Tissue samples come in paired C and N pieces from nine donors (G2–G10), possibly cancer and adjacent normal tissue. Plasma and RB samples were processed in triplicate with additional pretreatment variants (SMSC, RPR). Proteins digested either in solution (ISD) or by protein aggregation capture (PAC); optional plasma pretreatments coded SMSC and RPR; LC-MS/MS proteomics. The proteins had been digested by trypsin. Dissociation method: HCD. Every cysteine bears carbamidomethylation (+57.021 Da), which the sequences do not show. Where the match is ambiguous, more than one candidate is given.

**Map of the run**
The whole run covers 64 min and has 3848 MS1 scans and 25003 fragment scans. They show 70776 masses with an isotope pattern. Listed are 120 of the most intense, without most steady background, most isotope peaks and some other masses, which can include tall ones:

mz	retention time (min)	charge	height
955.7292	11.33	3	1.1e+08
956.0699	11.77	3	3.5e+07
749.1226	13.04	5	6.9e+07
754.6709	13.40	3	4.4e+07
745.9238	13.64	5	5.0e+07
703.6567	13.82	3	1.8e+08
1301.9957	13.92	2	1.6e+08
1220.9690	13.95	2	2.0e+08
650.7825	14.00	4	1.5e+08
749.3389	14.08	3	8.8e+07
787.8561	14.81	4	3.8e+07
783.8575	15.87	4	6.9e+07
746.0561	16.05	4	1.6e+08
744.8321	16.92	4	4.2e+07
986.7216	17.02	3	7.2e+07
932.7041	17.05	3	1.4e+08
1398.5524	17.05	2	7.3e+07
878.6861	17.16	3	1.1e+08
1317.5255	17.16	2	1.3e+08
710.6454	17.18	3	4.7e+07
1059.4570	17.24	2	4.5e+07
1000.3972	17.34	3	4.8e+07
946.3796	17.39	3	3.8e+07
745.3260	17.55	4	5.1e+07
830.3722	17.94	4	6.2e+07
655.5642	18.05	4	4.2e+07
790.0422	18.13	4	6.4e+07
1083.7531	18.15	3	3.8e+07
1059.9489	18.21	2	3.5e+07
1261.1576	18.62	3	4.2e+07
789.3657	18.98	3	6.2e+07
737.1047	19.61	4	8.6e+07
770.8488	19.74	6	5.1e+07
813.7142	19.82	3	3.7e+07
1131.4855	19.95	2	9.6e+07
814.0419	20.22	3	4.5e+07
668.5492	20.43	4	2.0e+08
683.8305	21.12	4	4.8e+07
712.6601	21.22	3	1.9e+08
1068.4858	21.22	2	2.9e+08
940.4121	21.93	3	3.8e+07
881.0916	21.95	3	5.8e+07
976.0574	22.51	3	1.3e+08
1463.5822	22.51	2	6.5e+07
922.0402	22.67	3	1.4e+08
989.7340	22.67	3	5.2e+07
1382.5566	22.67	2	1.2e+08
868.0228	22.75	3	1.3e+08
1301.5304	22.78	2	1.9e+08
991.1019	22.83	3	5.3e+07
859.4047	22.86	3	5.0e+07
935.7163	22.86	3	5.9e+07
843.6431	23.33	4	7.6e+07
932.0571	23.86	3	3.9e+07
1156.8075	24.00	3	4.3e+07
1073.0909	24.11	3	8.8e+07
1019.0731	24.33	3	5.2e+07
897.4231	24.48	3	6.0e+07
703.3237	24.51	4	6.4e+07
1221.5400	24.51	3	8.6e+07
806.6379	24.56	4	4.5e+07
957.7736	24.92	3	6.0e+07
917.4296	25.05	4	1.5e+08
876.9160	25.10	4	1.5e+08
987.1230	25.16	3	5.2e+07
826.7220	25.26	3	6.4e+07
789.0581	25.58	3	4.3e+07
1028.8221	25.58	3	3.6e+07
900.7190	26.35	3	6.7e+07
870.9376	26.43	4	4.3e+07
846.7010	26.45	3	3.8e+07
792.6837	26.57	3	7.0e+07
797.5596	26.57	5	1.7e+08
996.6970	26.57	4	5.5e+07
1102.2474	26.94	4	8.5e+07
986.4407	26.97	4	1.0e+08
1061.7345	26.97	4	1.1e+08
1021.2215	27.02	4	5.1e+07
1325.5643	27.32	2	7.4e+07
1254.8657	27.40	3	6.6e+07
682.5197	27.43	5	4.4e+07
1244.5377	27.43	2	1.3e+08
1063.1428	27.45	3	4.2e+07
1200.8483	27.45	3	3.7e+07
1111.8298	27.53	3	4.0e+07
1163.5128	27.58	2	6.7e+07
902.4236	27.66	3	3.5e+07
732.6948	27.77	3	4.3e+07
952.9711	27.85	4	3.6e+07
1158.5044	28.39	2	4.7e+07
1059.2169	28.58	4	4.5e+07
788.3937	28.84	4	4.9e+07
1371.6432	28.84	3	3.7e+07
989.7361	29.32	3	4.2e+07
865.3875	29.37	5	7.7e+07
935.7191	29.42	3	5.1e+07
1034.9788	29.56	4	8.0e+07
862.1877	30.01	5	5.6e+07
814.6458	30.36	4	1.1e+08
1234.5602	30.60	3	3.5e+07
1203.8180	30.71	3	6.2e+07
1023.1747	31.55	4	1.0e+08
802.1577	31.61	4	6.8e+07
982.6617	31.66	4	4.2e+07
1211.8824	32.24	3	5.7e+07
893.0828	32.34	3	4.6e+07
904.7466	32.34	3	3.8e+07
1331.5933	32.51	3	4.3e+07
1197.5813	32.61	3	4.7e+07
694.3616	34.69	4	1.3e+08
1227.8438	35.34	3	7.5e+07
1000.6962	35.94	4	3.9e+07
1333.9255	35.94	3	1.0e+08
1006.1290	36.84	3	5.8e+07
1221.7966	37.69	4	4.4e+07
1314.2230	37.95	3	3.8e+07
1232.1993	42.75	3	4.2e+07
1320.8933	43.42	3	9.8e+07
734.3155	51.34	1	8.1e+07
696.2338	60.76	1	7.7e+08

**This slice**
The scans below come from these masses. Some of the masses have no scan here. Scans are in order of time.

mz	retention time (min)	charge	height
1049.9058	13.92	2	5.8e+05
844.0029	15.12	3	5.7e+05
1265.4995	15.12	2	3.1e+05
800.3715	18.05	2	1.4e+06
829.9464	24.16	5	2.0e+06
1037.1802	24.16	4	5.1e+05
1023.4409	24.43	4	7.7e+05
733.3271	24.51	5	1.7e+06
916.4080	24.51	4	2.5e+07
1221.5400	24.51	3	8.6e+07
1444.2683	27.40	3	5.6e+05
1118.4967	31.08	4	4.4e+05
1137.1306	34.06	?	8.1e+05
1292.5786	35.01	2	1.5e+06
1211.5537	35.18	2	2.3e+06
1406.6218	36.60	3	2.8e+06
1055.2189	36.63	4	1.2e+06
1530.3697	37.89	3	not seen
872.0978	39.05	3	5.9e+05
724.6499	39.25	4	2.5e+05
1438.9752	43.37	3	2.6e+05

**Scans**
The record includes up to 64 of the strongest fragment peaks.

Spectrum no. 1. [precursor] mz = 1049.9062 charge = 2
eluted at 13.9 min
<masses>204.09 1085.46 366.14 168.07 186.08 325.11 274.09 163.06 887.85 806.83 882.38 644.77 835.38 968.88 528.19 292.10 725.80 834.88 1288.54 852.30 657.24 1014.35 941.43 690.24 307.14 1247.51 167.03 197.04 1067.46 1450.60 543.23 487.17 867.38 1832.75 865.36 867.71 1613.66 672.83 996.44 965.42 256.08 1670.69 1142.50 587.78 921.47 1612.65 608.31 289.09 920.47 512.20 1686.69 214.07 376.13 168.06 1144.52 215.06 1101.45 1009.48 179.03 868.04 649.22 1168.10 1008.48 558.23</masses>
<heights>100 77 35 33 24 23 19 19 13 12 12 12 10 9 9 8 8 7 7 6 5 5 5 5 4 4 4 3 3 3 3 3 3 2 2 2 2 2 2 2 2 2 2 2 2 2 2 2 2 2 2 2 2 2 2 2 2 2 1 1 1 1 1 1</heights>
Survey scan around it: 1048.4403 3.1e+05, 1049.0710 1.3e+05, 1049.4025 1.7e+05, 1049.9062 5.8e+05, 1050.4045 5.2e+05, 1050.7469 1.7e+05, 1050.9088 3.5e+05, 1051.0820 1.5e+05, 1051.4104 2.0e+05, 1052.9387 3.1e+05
Best match: CNTSLCK plus an N-glycan near 1216 Da; its composition is open, 90%
Peaks accounted for: 307.14 (y2); 608.31 (y5); 376.13 (b3); 558.23 (b5-18); 168.07 (HexNAc-2H2O); 186.08 (HexNAc-H2O); 204.09 (HexNAc); 366.14 (HexHexNAc); 528.19 (Hex2HexNAc); 543.23 (Y1^2); 644.77 (Y2^2); 725.80 (Y3^2); 806.83 (Y4^2); 882.38 (Y0); 887.85 (Y5^2); 1085.46 (Y1); 1288.54 (Y2); 1450.60 (Y3); 1612.65 (Y4); 1613.66 (Y4 iso1)

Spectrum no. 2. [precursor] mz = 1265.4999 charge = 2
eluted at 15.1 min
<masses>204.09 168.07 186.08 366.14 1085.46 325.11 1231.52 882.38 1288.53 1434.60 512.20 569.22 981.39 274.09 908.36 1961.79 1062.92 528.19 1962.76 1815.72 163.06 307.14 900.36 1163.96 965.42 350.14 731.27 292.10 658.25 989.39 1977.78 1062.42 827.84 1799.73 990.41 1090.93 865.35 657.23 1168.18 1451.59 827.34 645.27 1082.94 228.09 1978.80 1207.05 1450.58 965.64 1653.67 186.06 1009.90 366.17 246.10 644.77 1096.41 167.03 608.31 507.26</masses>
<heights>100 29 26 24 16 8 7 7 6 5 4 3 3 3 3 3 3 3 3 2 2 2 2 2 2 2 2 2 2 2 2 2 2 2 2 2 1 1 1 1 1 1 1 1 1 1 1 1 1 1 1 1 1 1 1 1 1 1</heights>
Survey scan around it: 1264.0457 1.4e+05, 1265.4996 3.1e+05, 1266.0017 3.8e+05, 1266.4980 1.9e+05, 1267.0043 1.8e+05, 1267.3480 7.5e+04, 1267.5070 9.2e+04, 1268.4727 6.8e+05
Best match: CNTSLCK plus an N-glycan near 1648 Da; its composition is open, 90%
Peaks accounted for: 307.14 (y2); 507.26 (y4); 608.31 (y5); 168.07 (HexNAc-2H2O); 186.08 (HexNAc-H2O); 204.09 (HexNAc); 366.14 (HexHexNAc); 512.20 (HexHexNAcFuc); 528.19 (Hex2HexNAc); 644.77 (Y2^2); 882.38 (Y0); 1085.46 (Y1); 1231.52 (Y1+Fuc); 1288.53 (Y2); 1434.60 (Y2+Fuc); 1450.58 (Y3); 645.27 (Y2^2 iso1); 1451.59 (Y3 iso1)

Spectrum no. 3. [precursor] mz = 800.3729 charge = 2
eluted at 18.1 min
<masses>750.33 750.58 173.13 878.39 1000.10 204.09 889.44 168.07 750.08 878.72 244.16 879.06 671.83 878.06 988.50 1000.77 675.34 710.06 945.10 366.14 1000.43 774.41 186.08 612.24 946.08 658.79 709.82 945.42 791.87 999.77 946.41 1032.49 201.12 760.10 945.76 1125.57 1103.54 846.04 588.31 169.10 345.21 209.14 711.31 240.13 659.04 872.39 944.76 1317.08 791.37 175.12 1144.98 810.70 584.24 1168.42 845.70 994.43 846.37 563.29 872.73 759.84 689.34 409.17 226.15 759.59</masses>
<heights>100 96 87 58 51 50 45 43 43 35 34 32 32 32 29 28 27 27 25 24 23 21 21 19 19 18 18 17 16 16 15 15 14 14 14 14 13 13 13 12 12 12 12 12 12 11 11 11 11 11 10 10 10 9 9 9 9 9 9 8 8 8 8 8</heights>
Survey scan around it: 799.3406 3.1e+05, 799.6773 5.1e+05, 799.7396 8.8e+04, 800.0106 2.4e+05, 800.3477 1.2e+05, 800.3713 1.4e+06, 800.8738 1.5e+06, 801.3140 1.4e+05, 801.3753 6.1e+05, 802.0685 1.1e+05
Best match: DSSGQHVDVSPTSQR, 99%
Peaks accounted for: 175.12 (y1); 588.31 (y5); 675.34 (y6); 774.41 (y7); 889.44 (y8); 988.50 (y9); 1125.57 (y10); 563.29 (y10^2); 612.24 (b6); 711.31 (b7); 994.43 (b10-18); 584.24 (a6); 791.37 (precursor-18^2); 791.87 (precursor-18^2 iso1)

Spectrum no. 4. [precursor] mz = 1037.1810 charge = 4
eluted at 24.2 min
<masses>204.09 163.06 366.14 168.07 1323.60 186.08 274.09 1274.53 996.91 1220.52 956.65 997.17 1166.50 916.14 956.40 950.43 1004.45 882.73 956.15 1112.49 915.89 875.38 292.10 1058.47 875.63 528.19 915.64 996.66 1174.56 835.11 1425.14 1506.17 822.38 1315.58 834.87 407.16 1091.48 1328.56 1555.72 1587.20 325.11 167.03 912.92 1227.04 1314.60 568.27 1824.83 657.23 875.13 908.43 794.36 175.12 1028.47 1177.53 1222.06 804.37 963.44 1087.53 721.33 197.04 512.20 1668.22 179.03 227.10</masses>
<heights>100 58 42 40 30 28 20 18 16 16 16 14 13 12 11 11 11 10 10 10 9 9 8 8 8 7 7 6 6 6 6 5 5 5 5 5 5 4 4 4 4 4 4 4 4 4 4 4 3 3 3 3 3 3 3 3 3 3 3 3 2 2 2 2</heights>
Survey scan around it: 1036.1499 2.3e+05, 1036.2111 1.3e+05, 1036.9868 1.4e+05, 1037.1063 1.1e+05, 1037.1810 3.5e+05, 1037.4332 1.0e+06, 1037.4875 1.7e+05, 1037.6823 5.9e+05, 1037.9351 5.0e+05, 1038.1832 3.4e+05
Best match: FTFTSHTPGDHQICLHSNSTR carrying about 1703 Da of N-glycan of unsettled composition, 90%
Peaks accounted for: 175.12 (y1); 1087.53 (y9); 721.33 (b6); 822.38 (b7); 1091.48 (b10); 804.37 (b7-18); 168.07 (HexNAc-2H2O); 186.08 (HexNAc-H2O); 204.09 (HexNAc); 366.14 (HexHexNAc); 528.19 (Hex2HexNAc); 882.73 (Y1^3); 950.43 (Y2^3); 1004.45 (Y3^3); 1058.47 (Y4^3); 1112.49 (Y5^3); 1222.06 (Y0^2); 1323.60 (Y1^2); 1425.14 (Y2^2); 1506.17 (Y3^2); 1587.20 (Y4^2); 1668.22 (Y5^2); 407.16 (PGDH internal)

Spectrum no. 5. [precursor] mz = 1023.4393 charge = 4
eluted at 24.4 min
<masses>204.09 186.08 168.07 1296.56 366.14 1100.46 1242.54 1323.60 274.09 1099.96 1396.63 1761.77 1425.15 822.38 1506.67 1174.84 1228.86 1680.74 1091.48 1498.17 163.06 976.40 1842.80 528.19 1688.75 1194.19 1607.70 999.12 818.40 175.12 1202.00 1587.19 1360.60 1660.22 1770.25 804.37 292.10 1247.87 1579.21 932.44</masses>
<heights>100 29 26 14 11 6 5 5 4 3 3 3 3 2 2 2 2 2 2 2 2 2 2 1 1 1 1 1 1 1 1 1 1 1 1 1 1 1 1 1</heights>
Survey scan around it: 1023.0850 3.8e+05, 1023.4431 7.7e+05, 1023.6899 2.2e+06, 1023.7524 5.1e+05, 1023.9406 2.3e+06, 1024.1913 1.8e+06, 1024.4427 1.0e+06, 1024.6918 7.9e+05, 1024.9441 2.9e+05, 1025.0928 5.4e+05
Best match: no peptide assigned

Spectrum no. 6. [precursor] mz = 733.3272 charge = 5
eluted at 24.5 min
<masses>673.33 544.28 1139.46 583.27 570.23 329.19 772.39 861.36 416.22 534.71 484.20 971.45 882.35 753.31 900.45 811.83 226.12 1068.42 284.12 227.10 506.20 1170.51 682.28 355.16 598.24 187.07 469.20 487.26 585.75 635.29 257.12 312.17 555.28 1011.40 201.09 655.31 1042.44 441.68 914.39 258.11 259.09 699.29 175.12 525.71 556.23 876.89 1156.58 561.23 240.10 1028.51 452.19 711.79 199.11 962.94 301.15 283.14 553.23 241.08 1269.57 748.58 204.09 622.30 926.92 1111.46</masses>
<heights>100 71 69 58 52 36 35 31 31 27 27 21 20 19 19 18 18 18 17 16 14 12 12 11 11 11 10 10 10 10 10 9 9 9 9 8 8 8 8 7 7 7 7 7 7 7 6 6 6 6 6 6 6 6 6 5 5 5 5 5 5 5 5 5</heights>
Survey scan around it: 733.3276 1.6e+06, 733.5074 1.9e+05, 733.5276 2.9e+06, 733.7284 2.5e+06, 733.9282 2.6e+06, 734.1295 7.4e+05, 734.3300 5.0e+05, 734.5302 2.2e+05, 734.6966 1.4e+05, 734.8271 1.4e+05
Best match: GAHGETEAEEGAPEGAEVPQGGEETSGAQQVEGASPGR, 99%
Peaks accounted for: 175.12 (y1); 329.19 (y3); 416.22 (y4); 487.26 (y5); 544.28 (y6); 673.33 (y7); 772.39 (y8); 900.45 (y9); 1028.51 (y10); 1156.58 (y12); 622.30 (y13^2); 971.45 (y20^2); 452.19 (b5); 553.23 (b6); 682.28 (b7); 753.31 (b8); 882.35 (b9); 441.68 (b9^2); 1011.40 (b10); 506.20 (b10^2); 1068.42 (b11); 534.71 (b11^2); 1139.46 (b12); 570.23 (b12^2); 711.79 (b15^2); 811.83 (b17^2); 861.36 (b18^2); 312.17 (y3-17); 655.31 (y7-18); 962.94 (y20-17^2); 525.71 (b11-18^2); 561.23 (b12-18^2); 1111.46 (a12); 187.07 (GE internal); 199.11 (PE-28 internal); 201.09 (EA internal); 226.12 (PQ internal); 227.10 (PE internal); 240.10 (EGA-18 internal); 241.08 (EE-18 internal); 257.12 (QQ internal); 258.11 (EGA internal); 259.09 (EE internal); 283.14 (PQG internal); 284.12 (PEG internal); 355.16 (EGAP internal); 469.20 (PQGGE internal); 484.20 (PEGAE internal); 583.27 (PEGAEV internal); 598.24 (PQGGEE internal)

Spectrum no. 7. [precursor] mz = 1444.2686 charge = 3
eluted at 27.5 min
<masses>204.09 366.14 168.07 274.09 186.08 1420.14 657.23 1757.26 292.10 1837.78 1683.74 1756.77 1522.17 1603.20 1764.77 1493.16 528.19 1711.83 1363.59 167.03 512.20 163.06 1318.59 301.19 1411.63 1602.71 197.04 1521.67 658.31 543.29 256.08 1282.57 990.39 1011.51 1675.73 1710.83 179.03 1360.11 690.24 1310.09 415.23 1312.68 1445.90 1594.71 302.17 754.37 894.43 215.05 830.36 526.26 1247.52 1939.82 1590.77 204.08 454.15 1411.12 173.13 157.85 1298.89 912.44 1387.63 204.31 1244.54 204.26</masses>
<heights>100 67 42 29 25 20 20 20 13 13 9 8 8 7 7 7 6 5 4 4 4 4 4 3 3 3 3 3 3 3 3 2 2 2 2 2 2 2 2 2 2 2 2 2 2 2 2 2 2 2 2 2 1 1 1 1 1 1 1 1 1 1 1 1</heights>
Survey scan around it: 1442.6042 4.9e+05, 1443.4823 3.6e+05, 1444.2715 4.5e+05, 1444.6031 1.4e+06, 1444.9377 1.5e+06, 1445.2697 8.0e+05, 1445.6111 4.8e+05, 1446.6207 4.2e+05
Best match: TVTISDHGTVTYN(HexNAc3Hex4Fuc1NeuAc1)GSICGDDQNGPK, 90%
Peaks accounted for: 301.19 (y3); 415.23 (y4); 543.29 (y5); 658.31 (y6); 830.36 (y8); 990.39 (y9); 302.17 (b3); 754.37 (b7); 912.44 (b9); 1011.51 (b10); 526.26 (y5-17); 894.43 (b9-18); 173.13 (a2); 168.07 (HexNAc-2H2O); 186.08 (HexNAc-H2O); 204.09 (HexNAc); 274.09 (NeuAc-H2O); 292.10 (NeuAc); 366.14 (HexHexNAc); 512.20 (HexHexNAcFuc); 528.19 (Hex2HexNAc); 657.23 (HexHexNAcNeuAc); 1318.59 (Y0^2); 1420.14 (Y1^2); 1493.16 (Y1+Fuc^2); 1521.67 (Y2^2); 1594.71 (Y2+Fuc^2); 1602.71 (Y3^2); 1683.74 (Y4^2); 1764.77 (Y5^2); 1522.17 (Y2^2 iso1); 1603.20 (Y3^2 iso1)

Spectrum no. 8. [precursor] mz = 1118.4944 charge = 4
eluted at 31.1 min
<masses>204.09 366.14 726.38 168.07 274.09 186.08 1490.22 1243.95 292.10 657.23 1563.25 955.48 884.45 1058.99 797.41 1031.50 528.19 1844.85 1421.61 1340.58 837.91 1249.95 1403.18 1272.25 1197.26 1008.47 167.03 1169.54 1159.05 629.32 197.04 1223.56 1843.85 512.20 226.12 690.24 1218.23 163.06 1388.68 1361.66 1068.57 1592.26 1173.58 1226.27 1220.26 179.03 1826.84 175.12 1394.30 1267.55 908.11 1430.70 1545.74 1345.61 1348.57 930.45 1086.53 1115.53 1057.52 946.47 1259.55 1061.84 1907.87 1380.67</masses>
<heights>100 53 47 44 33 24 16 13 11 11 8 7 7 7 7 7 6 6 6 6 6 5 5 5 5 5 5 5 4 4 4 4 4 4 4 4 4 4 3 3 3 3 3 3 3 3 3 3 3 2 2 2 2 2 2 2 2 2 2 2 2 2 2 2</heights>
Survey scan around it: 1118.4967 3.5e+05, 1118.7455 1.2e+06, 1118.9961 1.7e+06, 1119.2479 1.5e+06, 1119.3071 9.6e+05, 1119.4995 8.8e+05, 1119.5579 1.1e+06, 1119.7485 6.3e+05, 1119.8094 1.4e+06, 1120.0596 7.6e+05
Best match: FVNVTVTPEDQCRPNNVCTGVLTR and an N-glycan of composition HexNAc3Hex4Fuc1NeuAc1 (+1694.603 Da), position not fixed by the fragments, 90%
Peaks accounted for: 175.12 (y1); 837.91 (y14^2); 1008.47 (y17^2); 1058.99 (y18^2); 1159.05 (y20^2); 168.07 (HexNAc-2H2O); 186.08 (HexNAc-H2O); 204.09 (HexNAc); 274.09 (NeuAc-H2O); 292.10 (NeuAc); 366.14 (HexHexNAc); 512.20 (HexHexNAcFuc); 528.19 (Hex2HexNAc); 657.23 (HexHexNAcNeuAc); 1115.53 (Y3^3); 1169.54 (Y4^3); 1223.56 (Y5^3); 1388.68 (Y0^2); 1490.22 (Y1^2); 1563.25 (Y1+Fuc^2)

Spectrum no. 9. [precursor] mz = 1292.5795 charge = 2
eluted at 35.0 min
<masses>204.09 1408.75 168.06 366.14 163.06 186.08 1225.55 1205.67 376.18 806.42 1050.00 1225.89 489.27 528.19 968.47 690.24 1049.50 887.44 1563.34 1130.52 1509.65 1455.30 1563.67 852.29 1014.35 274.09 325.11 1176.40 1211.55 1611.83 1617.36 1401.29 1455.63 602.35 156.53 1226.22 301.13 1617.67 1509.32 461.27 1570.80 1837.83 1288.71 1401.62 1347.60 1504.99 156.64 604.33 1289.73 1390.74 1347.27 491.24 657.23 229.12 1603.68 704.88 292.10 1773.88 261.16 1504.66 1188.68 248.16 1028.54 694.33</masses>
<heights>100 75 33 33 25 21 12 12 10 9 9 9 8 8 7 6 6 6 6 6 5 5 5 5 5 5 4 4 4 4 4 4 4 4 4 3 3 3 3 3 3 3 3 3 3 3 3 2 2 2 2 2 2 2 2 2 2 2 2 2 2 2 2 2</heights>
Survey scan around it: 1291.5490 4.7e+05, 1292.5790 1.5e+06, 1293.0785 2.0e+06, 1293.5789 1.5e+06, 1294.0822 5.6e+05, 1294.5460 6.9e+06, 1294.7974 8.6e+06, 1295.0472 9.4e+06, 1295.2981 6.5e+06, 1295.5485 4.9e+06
Best match: LDFIILNETK carrying about 1378 Da of N-glycan of unsettled composition, 90%
Peaks accounted for: 248.16 (y2); 491.24 (y4); 604.33 (y5); 229.12 (b2); 376.18 (b3); 489.27 (b4); 602.35 (b5); 461.27 (a4); 168.06 (HexNAc-2H2O); 186.08 (HexNAc-H2O); 204.09 (HexNAc); 366.14 (HexHexNAc); 528.19 (Hex2HexNAc); 704.88 (Y1^2); 806.42 (Y2^2); 887.44 (Y3^2); 968.47 (Y4^2); 1049.50 (Y5^2); 1205.67 (Y0); 1408.75 (Y1); 1611.83 (Y2); 1773.88 (Y3); 261.16 (FI internal); 1050.00 (Y5^2 iso1)

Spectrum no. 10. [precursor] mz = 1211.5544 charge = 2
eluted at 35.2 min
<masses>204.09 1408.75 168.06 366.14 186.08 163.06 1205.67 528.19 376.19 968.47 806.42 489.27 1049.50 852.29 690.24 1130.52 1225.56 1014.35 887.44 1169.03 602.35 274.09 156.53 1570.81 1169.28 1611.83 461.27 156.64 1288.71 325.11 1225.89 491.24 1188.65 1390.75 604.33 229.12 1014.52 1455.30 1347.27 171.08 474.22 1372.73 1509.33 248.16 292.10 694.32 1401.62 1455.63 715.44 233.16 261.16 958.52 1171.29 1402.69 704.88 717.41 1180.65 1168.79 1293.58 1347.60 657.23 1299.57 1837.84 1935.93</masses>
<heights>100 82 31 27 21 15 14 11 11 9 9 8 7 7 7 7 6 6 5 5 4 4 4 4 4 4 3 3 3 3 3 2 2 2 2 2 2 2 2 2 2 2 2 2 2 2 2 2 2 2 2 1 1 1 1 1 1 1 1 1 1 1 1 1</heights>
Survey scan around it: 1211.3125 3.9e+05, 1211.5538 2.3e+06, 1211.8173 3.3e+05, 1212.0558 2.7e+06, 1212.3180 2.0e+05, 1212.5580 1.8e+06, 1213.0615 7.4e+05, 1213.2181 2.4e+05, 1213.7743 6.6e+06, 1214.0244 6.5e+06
Best match: LDFIILNETK carrying about 1216 Da of N-glycan of unsettled composition, 90%
Peaks accounted for: 248.16 (y2); 491.24 (y4); 604.33 (y5); 717.41 (y6); 229.12 (b2); 376.19 (b3); 489.27 (b4); 602.35 (b5); 715.44 (b6); 958.52 (b8); 474.22 (y4-17); 461.27 (a4); 168.06 (HexNAc-2H2O); 186.08 (HexNAc-H2O); 204.09 (HexNAc); 366.14 (HexHexNAc); 528.19 (Hex2HexNAc); 704.88 (Y1^2); 806.42 (Y2^2); 887.44 (Y3^2); 968.47 (Y4^2); 1049.50 (Y5^2); 1205.67 (Y0); 1408.75 (Y1); 1611.83 (Y2); 1935.93 (Y4); 233.16 (FI-28 internal); 261.16 (FI internal)

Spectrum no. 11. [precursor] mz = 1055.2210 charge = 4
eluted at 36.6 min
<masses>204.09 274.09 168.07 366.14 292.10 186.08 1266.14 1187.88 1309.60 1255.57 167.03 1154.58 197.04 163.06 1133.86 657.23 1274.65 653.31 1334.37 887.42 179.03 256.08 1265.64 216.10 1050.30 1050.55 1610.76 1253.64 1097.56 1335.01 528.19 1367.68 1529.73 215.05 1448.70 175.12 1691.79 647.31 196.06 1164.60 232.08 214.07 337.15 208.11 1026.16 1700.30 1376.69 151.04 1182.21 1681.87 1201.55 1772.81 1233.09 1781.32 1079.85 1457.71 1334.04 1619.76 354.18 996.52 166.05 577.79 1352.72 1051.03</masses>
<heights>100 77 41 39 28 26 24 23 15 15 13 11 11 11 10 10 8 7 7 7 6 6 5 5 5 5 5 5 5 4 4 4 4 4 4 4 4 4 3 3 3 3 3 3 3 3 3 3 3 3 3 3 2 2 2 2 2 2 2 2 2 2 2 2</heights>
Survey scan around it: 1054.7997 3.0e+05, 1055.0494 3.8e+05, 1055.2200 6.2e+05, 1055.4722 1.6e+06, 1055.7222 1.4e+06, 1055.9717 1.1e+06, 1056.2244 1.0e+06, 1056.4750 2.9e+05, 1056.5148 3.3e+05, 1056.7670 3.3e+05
Best match: QPQPN(HexNAc3Hex6NeuAc1)VSELVVGPLPHPSYMR, 90%
Peaks accounted for: 175.12 (y1); 653.31 (y5); 887.42 (y7); 1097.56 (y9); 1154.58 (y10); 577.79 (y10^2); 1253.64 (y11); 1352.72 (y12); 1681.87 (y15); 996.52 (y18^2); 354.18 (b3); 208.11 (b2-18); 337.15 (b3-17); 647.31 (b6-17); 168.07 (HexNAc-2H2O); 186.08 (HexNAc-H2O); 204.09 (HexNAc); 274.09 (NeuAc-H2O); 292.10 (NeuAc); 366.14 (HexHexNAc); 528.19 (Hex2HexNAc); 657.23 (HexHexNAcNeuAc); 1079.85 (Y5^3); 1274.65 (Y1^2)

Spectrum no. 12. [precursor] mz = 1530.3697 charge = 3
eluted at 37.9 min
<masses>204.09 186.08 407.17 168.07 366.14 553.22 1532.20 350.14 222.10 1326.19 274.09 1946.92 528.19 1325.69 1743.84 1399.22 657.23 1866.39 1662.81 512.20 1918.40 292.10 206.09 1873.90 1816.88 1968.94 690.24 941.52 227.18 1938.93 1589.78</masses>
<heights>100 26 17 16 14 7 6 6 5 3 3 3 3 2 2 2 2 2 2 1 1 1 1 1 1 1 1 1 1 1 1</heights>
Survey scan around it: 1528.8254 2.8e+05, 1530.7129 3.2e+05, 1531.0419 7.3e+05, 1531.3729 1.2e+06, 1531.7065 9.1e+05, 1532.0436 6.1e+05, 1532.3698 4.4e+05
Best match: no confident match

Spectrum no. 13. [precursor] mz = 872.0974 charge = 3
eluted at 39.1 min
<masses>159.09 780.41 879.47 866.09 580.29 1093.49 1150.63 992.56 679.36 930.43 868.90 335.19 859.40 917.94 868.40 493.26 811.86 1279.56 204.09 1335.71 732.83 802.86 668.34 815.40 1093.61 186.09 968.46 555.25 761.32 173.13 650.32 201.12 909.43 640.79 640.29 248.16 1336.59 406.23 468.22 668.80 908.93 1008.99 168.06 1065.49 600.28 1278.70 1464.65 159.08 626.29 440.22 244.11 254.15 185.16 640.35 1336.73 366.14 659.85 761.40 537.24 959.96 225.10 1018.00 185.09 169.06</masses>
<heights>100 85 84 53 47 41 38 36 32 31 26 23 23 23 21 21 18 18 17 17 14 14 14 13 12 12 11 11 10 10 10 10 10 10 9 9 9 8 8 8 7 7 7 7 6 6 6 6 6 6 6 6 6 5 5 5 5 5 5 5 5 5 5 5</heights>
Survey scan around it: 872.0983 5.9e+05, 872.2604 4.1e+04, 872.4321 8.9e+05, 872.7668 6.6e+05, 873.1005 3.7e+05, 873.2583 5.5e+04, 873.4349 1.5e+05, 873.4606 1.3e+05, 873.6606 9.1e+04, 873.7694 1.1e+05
Best match: RDTAM(ox)FFAHWGQGTLVTVSSASTK, 95%
Peaks accounted for: 248.16 (y2); 335.19 (y3); 406.23 (y4); 493.26 (y5); 580.29 (y6); 679.36 (y7); 780.41 (y8); 879.47 (y9); 992.56 (y10); 1093.61 (y11); 1150.63 (y12); 1278.70 (y13); 1335.71 (y14); 761.40 (y15^2); 1093.49 (b9); 1279.56 (b10); 640.29 (b10^2); 1336.59 (b11); 668.80 (b11^2); 1464.65 (b12); 732.83 (b12^2); 761.32 (b13^2); 811.86 (b14^2); 868.40 (b15^2); 917.94 (b16^2); 968.46 (b17^2); 1018.00 (b18^2); 659.85 (y14-17^2); 802.86 (b14-18^2); 859.40 (b15-18^2); 908.93 (b16-18^2); 909.43 (b16-17^2); 959.96 (b17-17^2); 1008.99 (b18-18^2); 1065.49 (a9); 866.09 (precursor-18^3); 159.08 (GT internal); 173.13 (VT-28 internal); 186.09 (GQ internal); 201.12 (VT internal); 244.11 (WG internal); 159.09 (immonium W); 640.79 (b10^2 iso1); 868.90 (b15^2 iso1)

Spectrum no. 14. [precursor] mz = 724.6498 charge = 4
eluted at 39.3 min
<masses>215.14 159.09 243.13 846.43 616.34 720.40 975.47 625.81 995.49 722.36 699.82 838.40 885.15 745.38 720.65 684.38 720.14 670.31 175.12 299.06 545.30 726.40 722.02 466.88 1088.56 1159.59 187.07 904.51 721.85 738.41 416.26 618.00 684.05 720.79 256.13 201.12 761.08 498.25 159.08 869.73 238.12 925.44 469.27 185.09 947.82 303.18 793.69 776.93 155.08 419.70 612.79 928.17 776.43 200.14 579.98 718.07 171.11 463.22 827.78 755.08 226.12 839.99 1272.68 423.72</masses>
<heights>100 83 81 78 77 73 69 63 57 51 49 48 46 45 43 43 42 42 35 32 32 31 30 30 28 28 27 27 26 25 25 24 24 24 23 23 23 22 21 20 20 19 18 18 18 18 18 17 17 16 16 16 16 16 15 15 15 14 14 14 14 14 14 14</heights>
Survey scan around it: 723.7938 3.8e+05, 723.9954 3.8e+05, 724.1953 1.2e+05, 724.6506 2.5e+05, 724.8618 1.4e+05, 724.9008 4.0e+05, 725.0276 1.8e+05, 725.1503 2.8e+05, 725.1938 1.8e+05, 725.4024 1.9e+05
Best match: IEGEGSVLQAKLKAQALAIETEAELQR, 99%
Peaks accounted for: 175.12 (y1); 303.18 (y2); 416.26 (y3); 545.30 (y4); 616.34 (y5); 745.38 (y6); 846.43 (y7); 423.72 (y7^2); 975.47 (y8); 1088.56 (y9); 1159.59 (y10); 1272.68 (y11); 885.15 (y25^3); 928.17 (y26^3); 243.13 (b2); 776.93 (b15^2); 904.51 (b18^2); 684.05 (b20^3); 215.14 (a2); 720.14 (precursor-18^4); 720.40 (precursor-17^4); 159.08 (EG-28 internal); 187.07 (EG internal); 200.14 (AK internal); 684.38 (b20^3 iso1); 720.65 (precursor-17^4 iso1)

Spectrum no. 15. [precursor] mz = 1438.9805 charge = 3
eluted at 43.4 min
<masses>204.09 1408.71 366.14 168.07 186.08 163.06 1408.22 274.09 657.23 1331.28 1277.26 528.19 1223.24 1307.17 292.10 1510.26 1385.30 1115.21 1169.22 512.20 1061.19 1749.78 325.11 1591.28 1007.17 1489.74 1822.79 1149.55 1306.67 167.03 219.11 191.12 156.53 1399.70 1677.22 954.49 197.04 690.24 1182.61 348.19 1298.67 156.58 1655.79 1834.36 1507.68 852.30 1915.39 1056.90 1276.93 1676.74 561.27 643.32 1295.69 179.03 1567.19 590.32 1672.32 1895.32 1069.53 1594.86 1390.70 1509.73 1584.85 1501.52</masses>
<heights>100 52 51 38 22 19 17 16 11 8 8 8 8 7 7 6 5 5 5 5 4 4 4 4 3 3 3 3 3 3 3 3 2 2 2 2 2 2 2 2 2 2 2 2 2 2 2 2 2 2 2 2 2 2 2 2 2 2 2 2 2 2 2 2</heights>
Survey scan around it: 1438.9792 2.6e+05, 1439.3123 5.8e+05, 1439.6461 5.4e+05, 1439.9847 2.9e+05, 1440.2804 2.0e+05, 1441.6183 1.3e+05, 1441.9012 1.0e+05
Best match: AFENVTDLQWLILDHNLLENSK, glycosylated (about 1703 Da of glycan, composition uncertain), 90%
Peaks accounted for: 348.19 (y3); 590.32 (y5); 954.49 (y8); 1069.53 (y9); 1182.61 (y10); 1295.69 (y11); 1594.86 (y13); 219.11 (b2); 561.27 (b5); 191.12 (a2); 168.07 (HexNAc-2H2O); 186.08 (HexNAc-H2O); 204.09 (HexNAc); 366.14 (HexHexNAc); 528.19 (Hex2HexNAc); 1306.67 (Y0^2); 1408.22 (Y1^2); 1307.17 (Y0^2 iso1); 1408.71 (Y1^2 iso1)

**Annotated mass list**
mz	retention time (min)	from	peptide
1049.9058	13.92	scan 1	CNTSLCK, glycosylated (about 1216 Da of glycan, composition uncertain)
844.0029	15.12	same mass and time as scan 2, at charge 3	CNTSLCK, glycosylated (about 1648 Da of glycan, composition uncertain)
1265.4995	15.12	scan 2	CNTSLCK carrying about 1648 Da of N-glycan of unsettled composition
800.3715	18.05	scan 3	DSSGQHVDVSPTSQR
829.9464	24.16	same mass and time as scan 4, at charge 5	FTFTSHTPGDHQICLHSNSTR carrying about 1703 Da of N-glycan of unsettled composition
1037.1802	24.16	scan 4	FTFTSHTPGDHQICLHSNSTR plus an N-glycan near 1703 Da; its composition is open
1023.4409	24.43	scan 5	unknown
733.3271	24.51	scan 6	GAHGETEAEEGAPEGAEVPQGGEETSGAQQVEGASPGR
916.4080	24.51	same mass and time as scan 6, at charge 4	GAHGETEAEEGAPEGAEVPQGGEETSGAQQVEGASPGR
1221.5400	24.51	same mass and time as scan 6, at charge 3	GAHGETEAEEGAPEGAEVPQGGEETSGAQQVEGASPGR
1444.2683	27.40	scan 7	TVTISDHGTVTYN(HexNAc3Hex4Fuc1NeuAc1)GSICGDDQNGPK
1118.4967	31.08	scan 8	FVNVTVTPEDQCRPNNVCTGVLTR with an N-glycan of composition HexNAc3Hex4Fuc1NeuAc1 (+1694.603 Da); the site is not settled
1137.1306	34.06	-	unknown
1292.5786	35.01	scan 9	LDFIILNETK, glycosylated (about 1378 Da of glycan, composition uncertain)
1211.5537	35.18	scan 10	LDFIILNETK carrying about 1216 Da of N-glycan of unsettled composition
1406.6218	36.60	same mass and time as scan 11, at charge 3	QPQPN(HexNAc3Hex6NeuAc1)VSELVVGPLPHPSYMR
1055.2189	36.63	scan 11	QPQPN(HexNAc3Hex6NeuAc1)VSELVVGPLPHPSYMR
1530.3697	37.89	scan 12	unknown
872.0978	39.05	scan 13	RDTAM(ox)FFAHWGQGTLVTVSSASTK
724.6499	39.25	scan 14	IEGEGSVLQAKLKAQALAIETEAELQR
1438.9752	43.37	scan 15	AFENVTDLQWLILDHNLLENSK plus an N-glycan near 1703 Da; its composition is open